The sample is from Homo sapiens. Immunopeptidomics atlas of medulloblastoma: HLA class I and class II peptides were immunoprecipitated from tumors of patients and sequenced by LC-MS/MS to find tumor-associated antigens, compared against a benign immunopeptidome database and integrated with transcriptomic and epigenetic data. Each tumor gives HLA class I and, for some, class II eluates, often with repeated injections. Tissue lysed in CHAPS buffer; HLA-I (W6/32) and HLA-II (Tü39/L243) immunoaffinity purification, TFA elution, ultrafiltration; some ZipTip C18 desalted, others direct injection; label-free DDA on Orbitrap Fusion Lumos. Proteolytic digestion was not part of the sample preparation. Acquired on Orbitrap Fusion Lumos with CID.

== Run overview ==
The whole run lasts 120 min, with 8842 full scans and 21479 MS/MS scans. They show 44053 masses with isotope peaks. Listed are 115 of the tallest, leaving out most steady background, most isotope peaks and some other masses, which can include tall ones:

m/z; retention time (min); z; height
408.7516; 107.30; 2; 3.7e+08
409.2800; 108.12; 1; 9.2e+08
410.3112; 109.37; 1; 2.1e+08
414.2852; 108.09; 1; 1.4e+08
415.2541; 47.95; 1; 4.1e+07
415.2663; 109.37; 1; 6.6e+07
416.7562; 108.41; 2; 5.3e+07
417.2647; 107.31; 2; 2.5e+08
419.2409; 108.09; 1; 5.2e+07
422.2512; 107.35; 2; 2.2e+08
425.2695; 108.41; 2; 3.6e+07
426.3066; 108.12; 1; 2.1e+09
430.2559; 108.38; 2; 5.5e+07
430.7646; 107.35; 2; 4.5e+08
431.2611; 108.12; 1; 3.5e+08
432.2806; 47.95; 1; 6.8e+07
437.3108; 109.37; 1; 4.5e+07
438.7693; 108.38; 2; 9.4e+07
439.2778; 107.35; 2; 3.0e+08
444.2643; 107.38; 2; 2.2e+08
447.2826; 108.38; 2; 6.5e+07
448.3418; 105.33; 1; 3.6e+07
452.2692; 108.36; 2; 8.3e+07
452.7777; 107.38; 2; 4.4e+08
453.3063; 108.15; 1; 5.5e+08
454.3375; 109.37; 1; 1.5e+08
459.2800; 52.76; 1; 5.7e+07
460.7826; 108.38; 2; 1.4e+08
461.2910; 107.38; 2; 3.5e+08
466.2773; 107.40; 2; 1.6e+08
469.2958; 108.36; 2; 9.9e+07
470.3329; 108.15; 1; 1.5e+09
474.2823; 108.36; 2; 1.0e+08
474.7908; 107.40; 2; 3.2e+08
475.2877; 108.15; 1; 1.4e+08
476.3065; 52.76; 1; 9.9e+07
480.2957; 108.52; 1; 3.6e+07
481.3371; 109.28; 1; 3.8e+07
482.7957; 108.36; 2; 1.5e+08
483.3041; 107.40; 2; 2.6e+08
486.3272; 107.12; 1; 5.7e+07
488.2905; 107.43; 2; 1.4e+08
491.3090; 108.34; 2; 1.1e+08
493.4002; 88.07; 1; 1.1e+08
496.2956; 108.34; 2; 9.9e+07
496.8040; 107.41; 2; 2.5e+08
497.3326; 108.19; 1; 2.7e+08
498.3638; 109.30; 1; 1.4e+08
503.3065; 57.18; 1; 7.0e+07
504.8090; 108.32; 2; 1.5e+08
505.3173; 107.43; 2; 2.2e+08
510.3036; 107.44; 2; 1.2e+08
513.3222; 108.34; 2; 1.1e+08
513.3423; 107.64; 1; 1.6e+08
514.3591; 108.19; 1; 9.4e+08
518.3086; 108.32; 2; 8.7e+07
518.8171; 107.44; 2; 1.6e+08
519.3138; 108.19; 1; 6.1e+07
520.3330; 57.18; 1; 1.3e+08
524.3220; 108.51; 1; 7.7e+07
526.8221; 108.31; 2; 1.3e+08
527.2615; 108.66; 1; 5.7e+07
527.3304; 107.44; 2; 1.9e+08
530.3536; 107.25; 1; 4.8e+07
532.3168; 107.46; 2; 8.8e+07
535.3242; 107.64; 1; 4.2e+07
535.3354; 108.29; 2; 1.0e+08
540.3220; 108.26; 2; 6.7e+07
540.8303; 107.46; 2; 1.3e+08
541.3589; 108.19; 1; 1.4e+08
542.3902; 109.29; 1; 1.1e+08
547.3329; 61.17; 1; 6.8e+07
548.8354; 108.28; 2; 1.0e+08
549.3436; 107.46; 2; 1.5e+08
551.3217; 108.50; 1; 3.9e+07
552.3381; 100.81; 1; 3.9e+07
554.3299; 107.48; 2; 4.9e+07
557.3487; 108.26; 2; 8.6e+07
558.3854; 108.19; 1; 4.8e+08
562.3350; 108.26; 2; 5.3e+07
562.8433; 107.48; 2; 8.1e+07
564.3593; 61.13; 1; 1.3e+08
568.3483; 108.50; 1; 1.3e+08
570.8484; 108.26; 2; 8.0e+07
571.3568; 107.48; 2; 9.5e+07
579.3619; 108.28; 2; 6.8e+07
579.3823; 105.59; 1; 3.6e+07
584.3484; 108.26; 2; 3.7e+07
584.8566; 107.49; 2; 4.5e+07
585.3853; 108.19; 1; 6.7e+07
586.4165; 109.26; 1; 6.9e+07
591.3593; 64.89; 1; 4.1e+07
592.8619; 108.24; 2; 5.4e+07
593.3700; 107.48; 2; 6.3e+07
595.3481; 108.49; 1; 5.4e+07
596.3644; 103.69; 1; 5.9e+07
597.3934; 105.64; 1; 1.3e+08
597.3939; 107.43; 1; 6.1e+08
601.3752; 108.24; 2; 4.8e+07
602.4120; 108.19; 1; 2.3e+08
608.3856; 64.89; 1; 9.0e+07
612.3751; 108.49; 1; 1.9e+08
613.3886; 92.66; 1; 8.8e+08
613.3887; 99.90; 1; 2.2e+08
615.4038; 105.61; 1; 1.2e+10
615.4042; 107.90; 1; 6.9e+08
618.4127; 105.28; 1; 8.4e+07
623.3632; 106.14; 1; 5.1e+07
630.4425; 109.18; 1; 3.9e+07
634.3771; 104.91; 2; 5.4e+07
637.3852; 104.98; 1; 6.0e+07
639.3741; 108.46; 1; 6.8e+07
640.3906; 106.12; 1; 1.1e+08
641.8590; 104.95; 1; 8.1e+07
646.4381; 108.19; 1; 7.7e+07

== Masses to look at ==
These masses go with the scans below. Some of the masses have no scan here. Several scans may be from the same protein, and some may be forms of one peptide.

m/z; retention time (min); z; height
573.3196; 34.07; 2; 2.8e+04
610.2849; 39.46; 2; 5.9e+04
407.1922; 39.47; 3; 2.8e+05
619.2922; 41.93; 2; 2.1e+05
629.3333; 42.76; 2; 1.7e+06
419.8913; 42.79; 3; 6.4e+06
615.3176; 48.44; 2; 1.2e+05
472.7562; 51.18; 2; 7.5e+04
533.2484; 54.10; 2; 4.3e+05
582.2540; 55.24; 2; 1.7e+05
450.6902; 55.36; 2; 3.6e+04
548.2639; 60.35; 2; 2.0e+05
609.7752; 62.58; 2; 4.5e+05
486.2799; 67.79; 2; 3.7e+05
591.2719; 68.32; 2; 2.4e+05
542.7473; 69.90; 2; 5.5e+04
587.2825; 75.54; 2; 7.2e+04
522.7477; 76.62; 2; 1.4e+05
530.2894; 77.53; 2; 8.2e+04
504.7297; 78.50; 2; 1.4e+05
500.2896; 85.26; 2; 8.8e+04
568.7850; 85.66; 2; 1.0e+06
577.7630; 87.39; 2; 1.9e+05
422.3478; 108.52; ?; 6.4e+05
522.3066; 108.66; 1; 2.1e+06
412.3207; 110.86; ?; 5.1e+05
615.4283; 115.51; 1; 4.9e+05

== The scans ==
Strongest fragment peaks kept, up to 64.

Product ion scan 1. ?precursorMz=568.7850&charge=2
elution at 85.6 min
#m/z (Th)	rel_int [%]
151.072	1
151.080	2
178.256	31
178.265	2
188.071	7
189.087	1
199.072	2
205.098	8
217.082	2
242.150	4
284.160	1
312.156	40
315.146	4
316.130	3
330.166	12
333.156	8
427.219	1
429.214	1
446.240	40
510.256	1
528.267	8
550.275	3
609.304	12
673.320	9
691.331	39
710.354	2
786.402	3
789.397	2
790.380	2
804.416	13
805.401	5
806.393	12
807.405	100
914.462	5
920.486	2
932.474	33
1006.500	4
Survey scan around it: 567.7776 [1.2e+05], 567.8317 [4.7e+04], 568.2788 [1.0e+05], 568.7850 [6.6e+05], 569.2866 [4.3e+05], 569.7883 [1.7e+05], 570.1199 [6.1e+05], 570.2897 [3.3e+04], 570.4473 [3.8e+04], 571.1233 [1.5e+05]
What it could be:
- DTIPTYLQW, 99%
From: ATP-binding cassette sub-family G member 1 (ABCG1, P45844)
Interpreted peaks: 189.087 -> a2; 199.072 -> b2-H2O; 205.098 -> y1; 217.082 -> b2; 242.150 -> LQ internal; 312.156 -> b3-H2O; 315.146 -> y2-H2O; 316.130 -> y2-NH3; 330.166 -> b3; 333.156 -> y2; 427.219 -> b4; 429.214 -> y3-NH3; 446.240 -> y3; 510.256 -> b5-H2O; 528.267 -> b5; 609.304 -> y4; 673.320 -> b6-H2O; 691.331 -> b6; 710.354 -> y5; 786.402 -> b7-H2O; 789.397 -> y6-H2O; 790.380 -> y6-NH3; 804.416 -> b7; 807.405 -> y6; 914.462 -> b8-H2O; 920.486 -> y7; 932.474 -> b8

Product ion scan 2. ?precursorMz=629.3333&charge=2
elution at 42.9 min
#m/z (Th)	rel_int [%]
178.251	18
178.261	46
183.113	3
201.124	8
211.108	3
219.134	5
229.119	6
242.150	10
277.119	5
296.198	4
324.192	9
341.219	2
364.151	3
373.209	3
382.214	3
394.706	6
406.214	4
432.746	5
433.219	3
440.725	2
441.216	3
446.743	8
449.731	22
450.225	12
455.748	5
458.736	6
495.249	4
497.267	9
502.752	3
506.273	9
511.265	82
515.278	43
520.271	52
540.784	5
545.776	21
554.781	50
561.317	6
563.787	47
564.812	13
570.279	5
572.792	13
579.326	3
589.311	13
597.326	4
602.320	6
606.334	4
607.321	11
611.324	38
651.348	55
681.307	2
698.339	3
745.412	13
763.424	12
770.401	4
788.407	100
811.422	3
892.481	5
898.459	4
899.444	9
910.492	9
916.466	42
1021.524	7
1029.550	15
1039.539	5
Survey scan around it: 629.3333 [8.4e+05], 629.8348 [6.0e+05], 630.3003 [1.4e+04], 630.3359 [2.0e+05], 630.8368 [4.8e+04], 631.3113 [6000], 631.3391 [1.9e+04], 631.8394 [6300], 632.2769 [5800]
What it could be:
- EVIQHRFESL, 99%
From: Spectrin beta chain, non-erythrocytic 1 (SPTBN1, Q01082)
Interpreted peaks: 201.124 -> a2; 211.108 -> b2-H2O; 219.134 -> y2; 229.119 -> b2; 242.150 -> IQ internal; 277.119 -> FE internal; 324.192 -> b3-H2O; 341.219 -> VIQ internal; 364.151 -> FES internal; 373.209 -> b6-H2O(2+); 382.214 -> b6(2+); 394.706 -> y6(2+); 433.219 -> RFE internal; 446.743 -> b7-H2O(2+); 449.731 -> y7-H2O(2+); 450.225 -> y7-NH3(2+); 455.748 -> b7(2+); 458.736 -> y7(2+); 495.249 -> y4; 506.273 -> y8-H2O(2+); 511.265 -> b8-H2O(2+); 515.278 -> y8(2+); 520.271 -> b8(2+); 554.781 -> b9-H2O(2+); 563.787 -> b9(2+); 564.812 -> y9(2+); 570.279 -> HRFE internal; 579.326 -> a5; 589.311 -> b5-H2O; 607.321 -> b5; 651.348 -> y5; 745.412 -> b6-H2O; 763.424 -> b6; 770.401 -> y6-H2O; 788.407 -> y6; 892.481 -> b7-H2O; 898.459 -> y7-H2O; 899.444 -> y7-NH3; 910.492 -> b7; 916.466 -> y7; 1021.524 -> b8-H2O; 1029.550 -> y8; 1039.539 -> b8

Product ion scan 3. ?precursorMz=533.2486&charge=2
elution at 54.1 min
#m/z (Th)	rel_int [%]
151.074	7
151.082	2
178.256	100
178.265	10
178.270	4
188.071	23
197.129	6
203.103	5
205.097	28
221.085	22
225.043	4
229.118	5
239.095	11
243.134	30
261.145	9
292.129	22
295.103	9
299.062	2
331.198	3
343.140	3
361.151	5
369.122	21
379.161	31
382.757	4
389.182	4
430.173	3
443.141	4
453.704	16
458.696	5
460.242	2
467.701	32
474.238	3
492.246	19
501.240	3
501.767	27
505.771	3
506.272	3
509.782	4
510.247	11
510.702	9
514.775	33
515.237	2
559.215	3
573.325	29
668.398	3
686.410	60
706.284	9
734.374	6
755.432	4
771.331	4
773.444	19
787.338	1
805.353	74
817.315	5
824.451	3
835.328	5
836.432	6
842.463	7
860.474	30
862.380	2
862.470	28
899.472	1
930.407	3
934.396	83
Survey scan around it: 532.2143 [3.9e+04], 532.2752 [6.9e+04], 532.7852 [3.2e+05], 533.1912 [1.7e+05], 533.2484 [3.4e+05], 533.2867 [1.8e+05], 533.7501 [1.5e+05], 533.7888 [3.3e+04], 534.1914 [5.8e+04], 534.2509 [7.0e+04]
What it could be:
- YEHEFVEL, 98%
From: Probable phospholipid-transporting ATPase IIB (ATP9B, O43861)
Interpreted peaks: 243.134 -> y2-H2O; 261.145 -> y2; 430.173 -> b3; 458.696 -> b7-H2O(2+); 467.701 -> b7(2+); 559.215 -> b4; 706.284 -> b5; 787.338 -> b6-H2O; 805.353 -> b6; 934.396 -> b7
Looks chimeric with: TTKELLSSW (2+), giving 203.103 -> b2; 205.097 -> y1; 292.129 -> y2; 331.198 -> b3; 379.161 -> y3; 460.242 -> b4; 492.246 -> y4; 573.325 -> b5; 686.410 -> b6; 734.374 -> y6; 773.444 -> b7; 860.474 -> b8; 862.470 -> y7

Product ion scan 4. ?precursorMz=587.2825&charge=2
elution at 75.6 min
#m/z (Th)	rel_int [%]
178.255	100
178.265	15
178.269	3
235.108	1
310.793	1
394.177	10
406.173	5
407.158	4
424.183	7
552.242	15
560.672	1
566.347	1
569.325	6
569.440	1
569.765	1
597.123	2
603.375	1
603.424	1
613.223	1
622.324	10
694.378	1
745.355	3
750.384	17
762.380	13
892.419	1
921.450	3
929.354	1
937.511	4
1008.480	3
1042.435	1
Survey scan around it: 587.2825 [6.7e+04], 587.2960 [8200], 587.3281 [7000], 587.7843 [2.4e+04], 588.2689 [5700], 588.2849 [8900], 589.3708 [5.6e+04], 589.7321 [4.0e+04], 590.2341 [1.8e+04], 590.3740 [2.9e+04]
What it could be:
- YTFPLQGNSF, 99%
From: P2X purinoceptor 7 (P2RX7, Q99572)
Interpreted peaks: 235.108 -> y2-H2O; 394.177 -> b3-H2O; 406.173 -> y4-H2O; 407.158 -> y4-NH3; 424.183 -> y4; 552.242 -> y5; 622.324 -> b5; 745.355 -> y7-NH3; 750.384 -> b6; 762.380 -> y7; 892.419 -> y8-NH3; 921.450 -> b8; 1008.480 -> b9

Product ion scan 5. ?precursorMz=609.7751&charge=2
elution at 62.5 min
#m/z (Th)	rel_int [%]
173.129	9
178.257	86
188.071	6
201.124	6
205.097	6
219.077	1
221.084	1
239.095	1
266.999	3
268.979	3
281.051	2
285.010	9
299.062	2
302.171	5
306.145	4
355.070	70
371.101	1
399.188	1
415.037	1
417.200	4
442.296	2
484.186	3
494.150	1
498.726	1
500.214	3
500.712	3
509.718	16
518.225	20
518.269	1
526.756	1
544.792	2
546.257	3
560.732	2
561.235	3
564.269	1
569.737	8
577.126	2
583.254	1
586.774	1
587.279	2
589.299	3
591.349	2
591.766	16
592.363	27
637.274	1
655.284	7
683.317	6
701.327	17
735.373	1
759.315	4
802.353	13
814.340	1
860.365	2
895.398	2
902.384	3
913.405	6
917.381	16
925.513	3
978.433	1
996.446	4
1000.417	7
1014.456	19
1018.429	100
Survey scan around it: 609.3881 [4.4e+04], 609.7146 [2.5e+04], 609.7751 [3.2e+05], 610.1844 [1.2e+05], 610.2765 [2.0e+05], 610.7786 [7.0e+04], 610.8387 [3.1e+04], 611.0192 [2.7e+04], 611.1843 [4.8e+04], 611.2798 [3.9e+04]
What it could be:
- SITDFHPDTW, 99%
From: Ubiquitin-conjugating enzyme E2 J2 (UBE2J2, Q8N2K1)
Interpreted peaks: 173.129 -> a2; 201.124 -> b2; 205.097 -> y1; 302.171 -> b3; 306.145 -> y2; 399.188 -> b4-H2O; 417.200 -> b4; 498.726 -> b9-H2O(2+); 500.214 -> y4-H2O; 500.712 -> y8-H2O(2+); 509.718 -> y8(2+); 518.225 -> y4; 546.257 -> b5-H2O; 564.269 -> b5; 637.274 -> y5-H2O; 655.284 -> y5; 683.317 -> b6-H2O; 701.327 -> b6; 802.353 -> y6; 895.398 -> b8-H2O; 913.405 -> b8; 917.381 -> y7; 996.446 -> b9-H2O; 1000.417 -> y8-H2O; 1014.456 -> b9; 1018.429 -> y8

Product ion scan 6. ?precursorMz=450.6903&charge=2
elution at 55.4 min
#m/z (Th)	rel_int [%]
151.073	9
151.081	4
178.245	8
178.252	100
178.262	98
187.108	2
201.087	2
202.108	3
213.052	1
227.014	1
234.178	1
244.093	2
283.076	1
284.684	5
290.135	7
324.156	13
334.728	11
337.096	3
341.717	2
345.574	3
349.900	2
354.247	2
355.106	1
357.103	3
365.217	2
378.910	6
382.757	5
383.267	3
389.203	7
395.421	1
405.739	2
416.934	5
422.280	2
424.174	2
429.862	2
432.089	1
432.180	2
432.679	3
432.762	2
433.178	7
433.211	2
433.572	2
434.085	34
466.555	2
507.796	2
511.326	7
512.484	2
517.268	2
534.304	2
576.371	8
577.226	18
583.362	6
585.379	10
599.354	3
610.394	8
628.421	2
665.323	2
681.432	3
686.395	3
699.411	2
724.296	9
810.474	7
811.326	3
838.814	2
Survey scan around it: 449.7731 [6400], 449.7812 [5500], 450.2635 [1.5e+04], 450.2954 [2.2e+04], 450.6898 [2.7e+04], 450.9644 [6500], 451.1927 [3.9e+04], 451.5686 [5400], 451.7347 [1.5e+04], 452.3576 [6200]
What it could be:
- NEEGFFSA, 85%
From: Fibrinogen beta chain (FGB, P02675)
Interpreted peaks: 244.093 -> b2; 324.156 -> y3; 577.226 -> b5; 724.296 -> b6; 811.326 -> b7

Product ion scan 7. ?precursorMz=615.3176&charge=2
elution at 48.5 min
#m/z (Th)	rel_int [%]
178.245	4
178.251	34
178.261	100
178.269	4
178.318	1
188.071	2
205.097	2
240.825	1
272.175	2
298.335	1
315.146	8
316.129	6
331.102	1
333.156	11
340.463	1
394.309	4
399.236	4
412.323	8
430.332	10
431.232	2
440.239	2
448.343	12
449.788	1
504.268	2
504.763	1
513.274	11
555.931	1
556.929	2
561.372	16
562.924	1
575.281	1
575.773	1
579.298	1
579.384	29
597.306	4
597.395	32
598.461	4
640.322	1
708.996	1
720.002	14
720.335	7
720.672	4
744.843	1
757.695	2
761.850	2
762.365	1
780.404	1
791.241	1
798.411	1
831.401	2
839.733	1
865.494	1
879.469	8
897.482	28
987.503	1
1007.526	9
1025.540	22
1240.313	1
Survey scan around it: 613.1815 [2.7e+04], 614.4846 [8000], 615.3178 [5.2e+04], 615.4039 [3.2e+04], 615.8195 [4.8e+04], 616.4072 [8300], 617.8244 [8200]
What it could be:
- EIRPNSTVQW, 99%
From: Coagulation factor XIII A chain (F13A1, P00488)
Interpreted peaks: 205.097 -> y1; 315.146 -> y2-H2O; 316.129 -> y2-NH3; 333.156 -> y2; 399.236 -> b3; 440.239 -> b8-H2O(2+); 504.268 -> b9-H2O(2+); 504.763 -> b9-NH3(2+); 513.274 -> b9(2+); 780.404 -> b7-H2O; 798.411 -> b7; 831.401 -> y7; 879.469 -> b8-H2O; 897.482 -> b8; 987.503 -> y8; 1007.526 -> b9-H2O; 1025.540 -> b9

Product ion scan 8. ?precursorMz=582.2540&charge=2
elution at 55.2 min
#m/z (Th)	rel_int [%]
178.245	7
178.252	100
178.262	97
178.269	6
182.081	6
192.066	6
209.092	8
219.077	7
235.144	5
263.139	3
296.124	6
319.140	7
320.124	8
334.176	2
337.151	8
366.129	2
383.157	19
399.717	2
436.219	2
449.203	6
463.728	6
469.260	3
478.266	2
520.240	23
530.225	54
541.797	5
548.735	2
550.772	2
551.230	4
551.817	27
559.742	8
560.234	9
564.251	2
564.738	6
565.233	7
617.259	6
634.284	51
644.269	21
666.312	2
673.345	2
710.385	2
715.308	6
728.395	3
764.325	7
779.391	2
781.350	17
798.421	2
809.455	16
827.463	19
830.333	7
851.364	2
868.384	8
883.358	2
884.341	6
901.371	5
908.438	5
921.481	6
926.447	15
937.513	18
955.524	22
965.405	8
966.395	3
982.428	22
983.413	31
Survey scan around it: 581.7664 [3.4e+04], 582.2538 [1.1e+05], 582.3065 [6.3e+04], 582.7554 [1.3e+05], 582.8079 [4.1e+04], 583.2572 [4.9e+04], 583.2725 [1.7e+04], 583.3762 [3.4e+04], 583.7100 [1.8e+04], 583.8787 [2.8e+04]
What it could be:
- YVADANFSNY, 99%
From: Terminal nucleotidyltransferase 5A (TENT5A, Q96IP4)
Interpreted peaks: 182.081 -> y1; 235.144 -> a2; 263.139 -> b2; 296.124 -> y2; 334.176 -> b3; 366.129 -> y3-NH3; 383.157 -> y3; 449.203 -> b4; 520.240 -> b5; 530.225 -> y4; 617.259 -> b6-NH3; 634.284 -> b6; 644.269 -> y5; 715.308 -> y6; 764.325 -> b7-NH3; 781.350 -> b7; 830.333 -> y7; 851.364 -> b8-NH3; 868.384 -> b8; 883.358 -> y8-H2O; 884.341 -> y8-NH3; 901.371 -> y8; 965.405 -> b9-NH3; 982.428 -> b9; 983.413 -> y9-NH3

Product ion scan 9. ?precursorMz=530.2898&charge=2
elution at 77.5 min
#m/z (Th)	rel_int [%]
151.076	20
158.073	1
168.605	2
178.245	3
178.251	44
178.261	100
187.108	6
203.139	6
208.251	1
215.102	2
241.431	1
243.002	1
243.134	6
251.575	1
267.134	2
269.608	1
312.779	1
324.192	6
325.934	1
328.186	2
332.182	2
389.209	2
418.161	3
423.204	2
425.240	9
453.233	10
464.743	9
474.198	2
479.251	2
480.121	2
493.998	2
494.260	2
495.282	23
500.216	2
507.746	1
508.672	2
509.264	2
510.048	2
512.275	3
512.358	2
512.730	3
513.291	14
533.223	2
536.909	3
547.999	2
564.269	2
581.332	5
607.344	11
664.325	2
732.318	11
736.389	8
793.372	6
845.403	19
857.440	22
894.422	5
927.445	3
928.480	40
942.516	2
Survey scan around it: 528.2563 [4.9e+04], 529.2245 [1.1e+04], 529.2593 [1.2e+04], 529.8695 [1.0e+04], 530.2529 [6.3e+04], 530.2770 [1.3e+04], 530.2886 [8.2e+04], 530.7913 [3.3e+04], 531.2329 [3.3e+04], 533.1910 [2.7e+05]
What it could be:
- [Gln->pyro-Glu]-QVIEKFEAL, 99%
From: Myosin phosphatase Rho-interacting protein (MPRIP, Q6WCQ1)
Interpreted peaks: 203.139 -> y2; 324.192 -> b3; 332.182 -> y3; 425.240 -> y7(2+); 453.233 -> b4; 464.743 -> b8(2+); 479.251 -> y4; 581.332 -> b5; 607.344 -> y5; 736.389 -> y6; 857.440 -> b7; 928.480 -> b8

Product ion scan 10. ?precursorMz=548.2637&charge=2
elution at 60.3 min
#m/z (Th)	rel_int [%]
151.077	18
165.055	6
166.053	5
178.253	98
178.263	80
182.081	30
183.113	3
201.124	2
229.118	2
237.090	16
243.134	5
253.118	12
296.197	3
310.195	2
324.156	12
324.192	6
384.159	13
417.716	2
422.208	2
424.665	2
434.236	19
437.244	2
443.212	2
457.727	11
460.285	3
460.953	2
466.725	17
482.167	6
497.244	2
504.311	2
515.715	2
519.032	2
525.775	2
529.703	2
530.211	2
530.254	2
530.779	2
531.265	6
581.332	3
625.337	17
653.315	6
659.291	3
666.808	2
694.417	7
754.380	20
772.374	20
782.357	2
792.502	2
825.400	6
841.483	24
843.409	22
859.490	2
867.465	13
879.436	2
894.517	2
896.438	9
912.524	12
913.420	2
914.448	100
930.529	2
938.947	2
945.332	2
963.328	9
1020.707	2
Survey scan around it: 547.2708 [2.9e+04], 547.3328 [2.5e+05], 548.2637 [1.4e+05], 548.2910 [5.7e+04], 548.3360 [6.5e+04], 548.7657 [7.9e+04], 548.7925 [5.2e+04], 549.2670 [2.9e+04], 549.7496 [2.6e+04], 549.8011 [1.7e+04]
What it could be:
- EAIETDIAAY, 99%
From: Spectrin beta chain, non-erythrocytic 1 (SPTBN1, Q01082)
Interpreted peaks: 182.081 -> y1; 253.118 -> y2; 324.156 -> y3; 437.244 -> y4; 443.212 -> b4; 653.315 -> y6; 659.291 -> b6; 772.374 -> b7; 782.357 -> y7; 825.400 -> b8-H2O; 843.409 -> b8; 896.438 -> b9-H2O; 914.448 -> b9
Looks chimeric with: EVIEKLFAM[Oxidation] (2+), giving 166.053 -> y1; 229.118 -> b2; 237.090 -> y2; 384.159 -> y3; 497.244 -> y4; 625.337 -> y5; 754.380 -> y6; 859.490 -> b7; 867.465 -> y7; 930.529 -> b8

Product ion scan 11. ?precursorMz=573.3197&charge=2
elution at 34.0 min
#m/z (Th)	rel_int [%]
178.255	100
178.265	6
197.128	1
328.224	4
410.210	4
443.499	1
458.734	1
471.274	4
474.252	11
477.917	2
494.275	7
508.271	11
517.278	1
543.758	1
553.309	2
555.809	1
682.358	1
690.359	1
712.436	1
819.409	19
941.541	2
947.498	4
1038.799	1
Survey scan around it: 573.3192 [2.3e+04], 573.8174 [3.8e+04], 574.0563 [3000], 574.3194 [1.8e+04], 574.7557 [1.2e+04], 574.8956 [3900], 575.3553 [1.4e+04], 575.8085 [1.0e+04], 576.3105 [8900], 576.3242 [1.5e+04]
What it could be:
- VVKERVTEW, 90%
From: Serine/threonine-protein kinase pim-3 (PIM3, Q86V86)
Interpreted peaks: 410.210 -> y6(2+); 471.274 -> b8(2+); 474.252 -> y7(2+); 690.359 -> y5; 819.409 -> y6; 941.541 -> b8; 947.498 -> y7

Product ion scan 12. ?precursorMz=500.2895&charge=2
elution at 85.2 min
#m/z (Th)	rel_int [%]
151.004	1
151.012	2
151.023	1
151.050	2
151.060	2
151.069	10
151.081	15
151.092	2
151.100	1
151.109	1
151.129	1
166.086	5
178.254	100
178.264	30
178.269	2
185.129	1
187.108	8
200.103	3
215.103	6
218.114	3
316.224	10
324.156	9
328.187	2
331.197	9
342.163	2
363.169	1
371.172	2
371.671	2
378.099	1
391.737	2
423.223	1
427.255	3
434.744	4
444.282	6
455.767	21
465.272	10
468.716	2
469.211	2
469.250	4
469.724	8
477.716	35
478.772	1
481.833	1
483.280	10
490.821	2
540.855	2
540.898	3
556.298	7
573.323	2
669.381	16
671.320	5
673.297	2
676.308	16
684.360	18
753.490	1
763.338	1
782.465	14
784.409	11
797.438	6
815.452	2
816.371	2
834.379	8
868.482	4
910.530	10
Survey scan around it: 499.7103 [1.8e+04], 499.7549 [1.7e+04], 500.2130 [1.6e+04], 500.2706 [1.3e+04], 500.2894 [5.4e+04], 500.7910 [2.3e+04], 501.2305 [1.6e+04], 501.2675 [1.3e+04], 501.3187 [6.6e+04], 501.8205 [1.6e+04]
What it could be:
- ALIEELLQA, 99%
From: Cingulin-like protein 1 (CGNL1, Q0VF96)
Interpreted peaks: 185.129 -> b2; 200.103 -> y2-H2O; 218.114 -> y2; 331.197 -> y3; 427.255 -> b4; 444.282 -> y4; 556.298 -> b5; 573.323 -> y5; 669.381 -> b6; 684.360 -> y6-H2O; 782.465 -> b7; 797.438 -> y7-H2O; 815.452 -> y7; 910.530 -> b8

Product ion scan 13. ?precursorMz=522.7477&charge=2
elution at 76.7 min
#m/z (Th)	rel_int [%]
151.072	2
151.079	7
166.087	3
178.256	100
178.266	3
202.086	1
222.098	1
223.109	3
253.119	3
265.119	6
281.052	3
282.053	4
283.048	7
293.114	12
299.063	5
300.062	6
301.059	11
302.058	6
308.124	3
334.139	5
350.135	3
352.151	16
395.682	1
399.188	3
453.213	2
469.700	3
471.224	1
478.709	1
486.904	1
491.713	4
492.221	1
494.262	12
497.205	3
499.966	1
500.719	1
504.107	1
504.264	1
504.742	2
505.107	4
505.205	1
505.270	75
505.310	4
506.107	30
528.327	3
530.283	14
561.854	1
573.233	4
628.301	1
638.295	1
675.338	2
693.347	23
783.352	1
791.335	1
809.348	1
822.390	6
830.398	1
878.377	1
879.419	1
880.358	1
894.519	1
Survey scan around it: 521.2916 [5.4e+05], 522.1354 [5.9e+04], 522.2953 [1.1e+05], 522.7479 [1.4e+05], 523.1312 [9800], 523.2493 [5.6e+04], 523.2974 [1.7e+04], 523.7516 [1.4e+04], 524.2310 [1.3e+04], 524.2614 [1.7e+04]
What it could be:
- DVTTLYEGF, 99%
From: Long-chain-fatty-acid--CoA ligase 1 (ACSL1, P33121)
Interpreted peaks: 166.087 -> y1; 223.109 -> y2; 334.139 -> y3-H2O; 352.151 -> y3; 399.188 -> b4-H2O; 497.205 -> y4-H2O; 530.283 -> b5; 628.301 -> y5; 675.338 -> b6-H2O; 693.347 -> b6; 822.390 -> b7; 830.398 -> y7; 879.419 -> b8

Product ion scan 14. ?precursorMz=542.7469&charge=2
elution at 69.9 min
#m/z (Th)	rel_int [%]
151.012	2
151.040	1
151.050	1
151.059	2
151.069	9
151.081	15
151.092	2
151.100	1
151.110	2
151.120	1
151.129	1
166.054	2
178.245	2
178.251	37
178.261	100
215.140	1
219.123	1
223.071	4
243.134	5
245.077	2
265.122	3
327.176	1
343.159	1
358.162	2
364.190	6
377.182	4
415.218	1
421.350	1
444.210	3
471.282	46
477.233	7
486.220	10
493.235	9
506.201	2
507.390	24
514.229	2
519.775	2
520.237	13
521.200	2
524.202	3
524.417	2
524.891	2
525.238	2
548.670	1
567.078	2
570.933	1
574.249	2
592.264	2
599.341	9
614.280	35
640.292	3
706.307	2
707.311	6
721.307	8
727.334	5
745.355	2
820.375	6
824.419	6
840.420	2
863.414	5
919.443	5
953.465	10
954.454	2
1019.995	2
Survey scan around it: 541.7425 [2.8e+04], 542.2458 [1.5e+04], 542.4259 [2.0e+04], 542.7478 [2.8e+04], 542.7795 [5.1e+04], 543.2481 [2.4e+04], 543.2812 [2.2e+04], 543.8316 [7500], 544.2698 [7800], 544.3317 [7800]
What it could be:
- DEISFEVVM[Oxidation], 90%
From: Multifunctional protein CAD (CAD, P27708)
Interpreted peaks: 166.054 -> y1; 245.077 -> b2; 265.122 -> y2; 358.162 -> b3; 364.190 -> y3; 493.235 -> y4; 574.249 -> b5-H2O; 592.264 -> b5; 721.307 -> b6; 727.334 -> y6; 820.375 -> b7; 840.420 -> y7; 919.443 -> b8
Looks chimeric with: DELQQPLEL (2+), giving 471.282 -> y4; 486.220 -> b4; 599.341 -> y5; 614.280 -> b5; 824.419 -> b7; 953.465 -> b8

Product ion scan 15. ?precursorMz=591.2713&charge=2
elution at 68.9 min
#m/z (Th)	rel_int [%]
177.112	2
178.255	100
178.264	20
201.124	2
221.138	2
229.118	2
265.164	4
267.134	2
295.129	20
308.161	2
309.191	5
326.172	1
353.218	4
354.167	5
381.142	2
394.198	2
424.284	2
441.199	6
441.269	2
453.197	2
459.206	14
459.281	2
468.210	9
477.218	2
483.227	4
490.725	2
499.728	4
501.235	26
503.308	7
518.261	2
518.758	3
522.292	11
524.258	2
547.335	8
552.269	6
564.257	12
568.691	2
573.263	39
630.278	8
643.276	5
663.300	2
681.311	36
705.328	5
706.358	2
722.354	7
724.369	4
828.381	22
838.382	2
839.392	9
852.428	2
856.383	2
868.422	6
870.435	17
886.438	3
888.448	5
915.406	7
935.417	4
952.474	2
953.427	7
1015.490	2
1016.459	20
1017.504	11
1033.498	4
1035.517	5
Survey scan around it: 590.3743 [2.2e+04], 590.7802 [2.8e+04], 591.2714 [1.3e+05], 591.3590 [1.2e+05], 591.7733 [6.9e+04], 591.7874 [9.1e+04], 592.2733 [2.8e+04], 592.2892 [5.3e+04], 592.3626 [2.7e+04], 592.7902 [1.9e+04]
What it could be:
- EVPPEEFSTF, 99%
From: Peptidyl-prolyl cis-trans isomerase FKBP10 (FKBP10, Q96AY3)
Interpreted peaks: 201.124 -> a2; 229.118 -> b2; 267.134 -> y2; 308.161 -> b3-H2O; 326.172 -> b3; 354.167 -> y3; 453.197 -> PPEE internal; 483.227 -> y4-H2O; 501.235 -> y4; 552.269 -> b5; 630.278 -> y5; 663.300 -> b6-H2O; 681.311 -> b6; 828.381 -> b7; 915.406 -> b8; 935.417 -> y8-H2O; 953.427 -> y8; 1016.459 -> b9

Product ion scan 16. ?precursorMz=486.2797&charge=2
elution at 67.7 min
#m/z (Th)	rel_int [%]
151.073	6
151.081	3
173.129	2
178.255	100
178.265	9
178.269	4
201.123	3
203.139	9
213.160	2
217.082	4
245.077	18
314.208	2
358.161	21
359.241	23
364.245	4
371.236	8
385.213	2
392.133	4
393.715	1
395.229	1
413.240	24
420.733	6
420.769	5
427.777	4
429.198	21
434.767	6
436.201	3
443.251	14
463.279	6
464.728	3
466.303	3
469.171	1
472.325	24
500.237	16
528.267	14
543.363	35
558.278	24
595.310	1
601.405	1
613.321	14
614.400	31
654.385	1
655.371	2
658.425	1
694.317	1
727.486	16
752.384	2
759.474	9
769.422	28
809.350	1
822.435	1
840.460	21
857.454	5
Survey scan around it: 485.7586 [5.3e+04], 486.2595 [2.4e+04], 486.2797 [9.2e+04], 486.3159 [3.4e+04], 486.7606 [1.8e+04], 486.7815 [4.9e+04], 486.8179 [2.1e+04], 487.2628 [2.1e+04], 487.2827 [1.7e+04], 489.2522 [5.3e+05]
What it could be:
- DELAALRAL, 99%
From: Nestin (NES, P48681)
Interpreted peaks: 203.139 -> y2; 217.082 -> a2; 245.077 -> b2; 358.161 -> b3; 359.241 -> y3; 364.245 -> y7(2+); 385.213 -> b7(2+); 420.733 -> b8(2+); 429.198 -> b4; 472.325 -> y4; 500.237 -> b5; 543.363 -> y5; 595.310 -> b6-H2O; 613.321 -> b6; 614.400 -> y6; 727.486 -> y7; 769.422 -> b7; 840.460 -> b8
Looks chimeric with: SILEDPPSI (2+), giving 201.123 -> b2; 314.208 -> b3; 413.240 -> y4; 443.251 -> b4; 528.267 -> y5; 558.278 -> b5; 752.384 -> b7

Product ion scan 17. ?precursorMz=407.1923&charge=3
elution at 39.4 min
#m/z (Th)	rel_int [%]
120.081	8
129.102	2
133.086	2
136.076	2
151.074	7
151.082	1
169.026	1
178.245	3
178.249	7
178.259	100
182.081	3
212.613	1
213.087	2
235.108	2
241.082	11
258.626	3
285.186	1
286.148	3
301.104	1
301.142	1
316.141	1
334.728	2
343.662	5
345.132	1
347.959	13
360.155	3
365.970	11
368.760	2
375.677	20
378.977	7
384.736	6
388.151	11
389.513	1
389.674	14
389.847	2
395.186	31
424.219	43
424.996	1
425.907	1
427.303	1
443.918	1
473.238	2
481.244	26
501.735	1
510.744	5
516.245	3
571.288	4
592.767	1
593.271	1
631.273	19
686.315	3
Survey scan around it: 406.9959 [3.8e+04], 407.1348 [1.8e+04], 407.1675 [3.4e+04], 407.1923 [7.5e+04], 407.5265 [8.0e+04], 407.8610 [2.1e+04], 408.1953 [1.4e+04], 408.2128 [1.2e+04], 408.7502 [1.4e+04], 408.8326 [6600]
What it could be:
- EEFKDFNKY, 99%
From: Lysine-specific demethylase 4B (KDM4B, O94953)
Interpreted peaks: 120.081 -> Imm-F; 136.076 -> Imm-Y; 182.081 -> y1; 212.613 -> y3(2+); 241.082 -> b2-H2O; 258.626 -> b4-H2O(2+); 286.148 -> y4(2+); 316.141 -> b5-H2O(2+); 343.662 -> y5(2+); 388.151 -> b3-H2O; 389.674 -> b6-H2O(2+); 424.219 -> y3; 481.244 -> y7(2+); 510.744 -> b8-H2O(2+); 516.245 -> b4-H2O; 571.288 -> y4; 631.273 -> b5-H2O; 686.315 -> y5

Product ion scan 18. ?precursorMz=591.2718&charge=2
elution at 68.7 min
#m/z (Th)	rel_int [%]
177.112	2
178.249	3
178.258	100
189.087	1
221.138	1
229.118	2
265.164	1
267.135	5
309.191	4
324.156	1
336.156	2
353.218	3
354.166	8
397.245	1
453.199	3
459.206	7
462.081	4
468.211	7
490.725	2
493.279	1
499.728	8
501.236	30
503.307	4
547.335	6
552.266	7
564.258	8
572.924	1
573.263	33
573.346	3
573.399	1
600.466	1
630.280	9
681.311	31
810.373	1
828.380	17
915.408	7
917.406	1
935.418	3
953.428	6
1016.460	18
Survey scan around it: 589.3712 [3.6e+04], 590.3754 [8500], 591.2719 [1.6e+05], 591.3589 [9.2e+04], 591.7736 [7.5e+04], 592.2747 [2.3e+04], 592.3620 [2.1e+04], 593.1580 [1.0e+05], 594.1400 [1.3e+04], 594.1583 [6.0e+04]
Same precursor as scan 15 and at about the same time. The peaks in common include scan 15's b7, b8, b9, y2, y3, y4, y5 and y8.
What it could be:
- EVPPEEFSTF, 99%
From: Peptidyl-prolyl cis-trans isomerase FKBP10 (FKBP10, Q96AY3)
Interpreted peaks: 189.087 -> ST internal; 229.118 -> b2; 267.135 -> y2; 324.156 -> PPE internal; 336.156 -> y3-H2O; 354.166 -> y3; 453.199 -> PPEE internal; 501.236 -> y4; 552.266 -> b5; 630.280 -> y5; 681.311 -> b6; 810.373 -> b7-H2O; 828.380 -> b7; 915.408 -> b8; 935.418 -> y8-H2O; 953.428 -> y8; 1016.460 -> b9

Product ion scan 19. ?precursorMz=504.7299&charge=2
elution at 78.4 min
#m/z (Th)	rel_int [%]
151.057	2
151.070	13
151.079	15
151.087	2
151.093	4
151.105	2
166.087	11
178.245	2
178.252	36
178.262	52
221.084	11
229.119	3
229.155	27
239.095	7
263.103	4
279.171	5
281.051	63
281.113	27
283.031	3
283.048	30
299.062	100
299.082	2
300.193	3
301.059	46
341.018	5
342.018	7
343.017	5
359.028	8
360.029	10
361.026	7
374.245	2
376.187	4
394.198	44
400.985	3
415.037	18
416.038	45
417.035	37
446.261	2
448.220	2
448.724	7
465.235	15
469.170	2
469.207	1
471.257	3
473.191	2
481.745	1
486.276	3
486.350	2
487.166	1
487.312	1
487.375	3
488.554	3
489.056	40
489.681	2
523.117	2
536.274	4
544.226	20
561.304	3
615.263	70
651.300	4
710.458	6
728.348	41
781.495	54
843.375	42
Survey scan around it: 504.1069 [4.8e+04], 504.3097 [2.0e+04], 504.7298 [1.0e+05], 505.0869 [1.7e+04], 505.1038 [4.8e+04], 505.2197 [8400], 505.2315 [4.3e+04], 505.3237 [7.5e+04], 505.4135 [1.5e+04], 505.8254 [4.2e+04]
What it could be:
- DEIDAALDF, 99%
From: Structural maintenance of chromosomes protein 4 (SMC4, Q9NTJ3)
Interpreted peaks: 166.087 -> y1; 263.103 -> y2-H2O; 281.113 -> y2; 376.187 -> y3-H2O; 394.198 -> y3; 465.235 -> y4; 473.191 -> b4; 536.274 -> y5; 544.226 -> b5; 615.263 -> b6; 651.300 -> y6; 728.348 -> b7; 843.375 -> b8

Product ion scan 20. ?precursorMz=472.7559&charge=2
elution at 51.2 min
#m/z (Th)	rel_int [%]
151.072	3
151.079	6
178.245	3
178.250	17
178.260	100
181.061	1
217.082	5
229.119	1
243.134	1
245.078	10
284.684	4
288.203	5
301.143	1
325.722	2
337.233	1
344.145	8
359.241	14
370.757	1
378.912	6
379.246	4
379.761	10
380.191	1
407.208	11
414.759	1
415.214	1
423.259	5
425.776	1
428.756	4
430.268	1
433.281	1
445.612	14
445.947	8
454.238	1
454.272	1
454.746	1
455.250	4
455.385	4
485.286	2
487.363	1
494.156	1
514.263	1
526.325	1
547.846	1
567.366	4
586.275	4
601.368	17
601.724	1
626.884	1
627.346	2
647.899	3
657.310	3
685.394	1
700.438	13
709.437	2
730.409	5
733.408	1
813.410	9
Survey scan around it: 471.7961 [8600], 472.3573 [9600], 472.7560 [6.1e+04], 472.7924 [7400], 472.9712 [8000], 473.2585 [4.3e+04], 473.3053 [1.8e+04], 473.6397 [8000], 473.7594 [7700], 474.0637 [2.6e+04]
What it could be:
- DEVELARI, 95%
From: Protein phosphatase 1G (PPM1G, O15355)
Interpreted peaks: 217.082 -> a2; 245.078 -> b2; 288.203 -> y2; 344.145 -> b3; 359.241 -> y3; 407.208 -> b7(2+); 586.275 -> b5; 601.368 -> y5; 657.310 -> b6; 700.438 -> y6; 813.410 -> b7

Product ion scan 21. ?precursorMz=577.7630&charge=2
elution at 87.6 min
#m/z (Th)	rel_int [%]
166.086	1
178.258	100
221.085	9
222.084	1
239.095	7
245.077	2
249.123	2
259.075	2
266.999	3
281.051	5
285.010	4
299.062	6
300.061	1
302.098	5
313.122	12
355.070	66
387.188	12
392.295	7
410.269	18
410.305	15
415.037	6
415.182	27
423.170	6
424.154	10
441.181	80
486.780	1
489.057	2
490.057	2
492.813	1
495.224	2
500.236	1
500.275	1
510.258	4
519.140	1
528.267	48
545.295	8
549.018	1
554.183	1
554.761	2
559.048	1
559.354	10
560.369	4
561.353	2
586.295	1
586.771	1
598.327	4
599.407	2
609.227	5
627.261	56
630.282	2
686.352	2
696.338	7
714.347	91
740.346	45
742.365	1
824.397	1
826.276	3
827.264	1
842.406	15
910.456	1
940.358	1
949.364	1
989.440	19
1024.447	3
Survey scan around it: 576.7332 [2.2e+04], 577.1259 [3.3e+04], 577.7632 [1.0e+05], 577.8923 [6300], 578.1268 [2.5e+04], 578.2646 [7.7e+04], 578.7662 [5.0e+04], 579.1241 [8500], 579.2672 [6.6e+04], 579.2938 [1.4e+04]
What it could be:
- DEGILWQM[Oxidation]F, 99%
From: ELAV-like protein 1 (ELAVL1, Q15717)
Interpreted peaks: 166.086 -> y1; 245.077 -> b2; 249.123 -> y2-CH4SO; 302.098 -> b3; 313.122 -> y2; 387.188 -> a4; 415.182 -> b4; 423.170 -> y3-H2O; 424.154 -> y3-NH3; 441.181 -> y3; 500.275 -> a5; 510.258 -> b5-H2O; 528.267 -> b5; 627.261 -> y4; 686.352 -> a6; 696.338 -> b6-H2O; 714.347 -> b6; 740.346 -> y5; 824.397 -> b7-H2O; 842.406 -> b7; 910.456 -> y7; 989.440 -> b8

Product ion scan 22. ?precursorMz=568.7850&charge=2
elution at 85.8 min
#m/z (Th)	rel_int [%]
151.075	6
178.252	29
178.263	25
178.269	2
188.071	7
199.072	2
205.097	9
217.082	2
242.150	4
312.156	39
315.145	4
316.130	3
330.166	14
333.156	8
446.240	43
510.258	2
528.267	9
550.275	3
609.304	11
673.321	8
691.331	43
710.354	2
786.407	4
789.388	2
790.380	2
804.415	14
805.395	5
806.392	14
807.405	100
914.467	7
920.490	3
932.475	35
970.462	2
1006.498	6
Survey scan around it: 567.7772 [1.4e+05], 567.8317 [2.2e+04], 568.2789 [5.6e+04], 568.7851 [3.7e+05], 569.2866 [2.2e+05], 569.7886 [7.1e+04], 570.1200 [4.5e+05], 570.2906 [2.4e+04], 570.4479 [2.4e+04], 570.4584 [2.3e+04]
Same precursor as scan 1 and at about the same time. Shared peaks include that scan's b8, y1, y2, y3, y4, y5, y6 and y7.
What it could be:
- DTIPTYLQW, 99%
From: ATP-binding cassette sub-family G member 1 (ABCG1, P45844)
Interpreted peaks: 199.072 -> b2-H2O; 205.097 -> y1; 217.082 -> b2; 242.150 -> LQ internal; 312.156 -> b3-H2O; 315.145 -> y2-H2O; 316.130 -> y2-NH3; 330.166 -> b3; 333.156 -> y2; 446.240 -> y3; 510.258 -> b5-H2O; 528.267 -> b5; 609.304 -> y4; 673.321 -> b6-H2O; 691.331 -> b6; 710.354 -> y5; 786.407 -> b7-H2O; 789.388 -> y6-H2O; 790.380 -> y6-NH3; 804.415 -> b7; 807.405 -> y6; 914.467 -> b8-H2O; 920.490 -> y7; 932.475 -> b8

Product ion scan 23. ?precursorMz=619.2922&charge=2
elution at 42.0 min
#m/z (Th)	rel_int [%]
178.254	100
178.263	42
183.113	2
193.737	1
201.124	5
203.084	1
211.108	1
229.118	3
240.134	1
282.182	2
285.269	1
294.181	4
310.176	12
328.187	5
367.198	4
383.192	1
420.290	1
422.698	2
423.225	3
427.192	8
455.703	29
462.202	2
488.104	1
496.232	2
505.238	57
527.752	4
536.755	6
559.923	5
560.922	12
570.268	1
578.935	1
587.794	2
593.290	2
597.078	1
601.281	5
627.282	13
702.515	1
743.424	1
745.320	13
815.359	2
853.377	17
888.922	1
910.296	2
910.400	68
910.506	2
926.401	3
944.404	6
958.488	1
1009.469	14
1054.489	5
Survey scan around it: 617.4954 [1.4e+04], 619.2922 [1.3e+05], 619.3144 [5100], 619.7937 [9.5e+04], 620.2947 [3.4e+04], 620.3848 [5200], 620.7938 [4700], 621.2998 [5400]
What it could be:
- EVVGPEGM[Oxidation]EKF, 99%
From: DCN1-like protein 5 (DCUN1D5, Q9BTE7)
Interpreted peaks: 201.124 -> a2; 211.108 -> b2-H2O; 229.118 -> b2; 294.181 -> y2; 310.176 -> b3-H2O; 328.187 -> b3; 367.198 -> b4-H2O; 383.192 -> VGPE internal; 423.225 -> y3; 427.192 -> y7(2+); 455.703 -> y8(2+); 462.202 -> GM[Oxidation]EK internal; 496.232 -> y9-H2O(2+); 505.238 -> y9(2+); 527.752 -> b10-H2O(2+); 536.755 -> b10(2+); 593.290 -> b6-H2O; 627.282 -> y5; 815.359 -> b8; 853.377 -> y7; 910.400 -> y8; 926.401 -> b9-H2O; 944.404 -> b9; 1009.469 -> y9; 1054.489 -> b10-H2O

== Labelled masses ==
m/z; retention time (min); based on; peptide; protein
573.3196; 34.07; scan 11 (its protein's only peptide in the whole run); VVKERVTEW; PIM3 (rests on one peptide)
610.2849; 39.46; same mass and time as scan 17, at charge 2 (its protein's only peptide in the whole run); EEFKDFNKY; KDM4B (rests on one peptide)
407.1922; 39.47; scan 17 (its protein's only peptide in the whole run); EEFKDFNKY; KDM4B (rests on one peptide)
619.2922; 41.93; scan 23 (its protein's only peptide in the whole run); EVVGPEGM[Oxidation]EKF; DCUN1D5 (rests on one peptide)
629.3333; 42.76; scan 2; EVIQHRFESL; SPTBN1
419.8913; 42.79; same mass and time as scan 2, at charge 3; EVIQHRFESL; SPTBN1
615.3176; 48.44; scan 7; EIRPNSTVQW; F13A1
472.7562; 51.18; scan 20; DEVELARI; PPM1G
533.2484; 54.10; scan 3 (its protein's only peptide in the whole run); YEHEFVEL; ATP9B (rests on one peptide)
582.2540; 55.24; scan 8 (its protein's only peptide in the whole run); YVADANFSNY; TENT5A (rests on one peptide)
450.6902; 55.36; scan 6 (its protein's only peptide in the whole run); NEEGFFSA; FGB (rests on one peptide)
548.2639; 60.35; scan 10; EAIETDIAAY; SPTBN1
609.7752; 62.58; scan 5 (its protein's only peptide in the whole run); SITDFHPDTW; UBE2J2 (rests on one peptide)
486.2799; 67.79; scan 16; DELAALRAL; NES
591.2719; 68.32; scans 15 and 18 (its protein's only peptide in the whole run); EVPPEEFSTF; FKBP10 (rests on one peptide)
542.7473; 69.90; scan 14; DEISFEVVM[Oxidation]; CAD
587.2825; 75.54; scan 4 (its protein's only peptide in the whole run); YTFPLQGNSF; P2RX7 (rests on one peptide)
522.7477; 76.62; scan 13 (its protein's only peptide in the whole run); DVTTLYEGF; ACSL1 (rests on one peptide)
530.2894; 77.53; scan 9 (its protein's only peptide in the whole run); [Gln->pyro-Glu]-QVIEKFEAL; MPRIP (rests on one peptide)
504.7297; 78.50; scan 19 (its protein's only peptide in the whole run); DEIDAALDF; SMC4 (rests on one peptide)
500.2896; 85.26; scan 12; ALIEELLQA; CGNL1
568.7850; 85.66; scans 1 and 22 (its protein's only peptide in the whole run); DTIPTYLQW; ABCG1 (rests on one peptide)
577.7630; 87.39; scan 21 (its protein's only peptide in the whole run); DEGILWQM[Oxidation]F; ELAVL1 (rests on one peptide)
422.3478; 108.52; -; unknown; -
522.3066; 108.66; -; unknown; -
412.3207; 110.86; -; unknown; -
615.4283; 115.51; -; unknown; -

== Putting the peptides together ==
- Scans 2 and 10: 2 peptides of Spectrin beta chain, non-erythrocytic 1 (SPTBN1, Q01082). These scans cover residues 465-474 and 885-894 of its 2364 residues.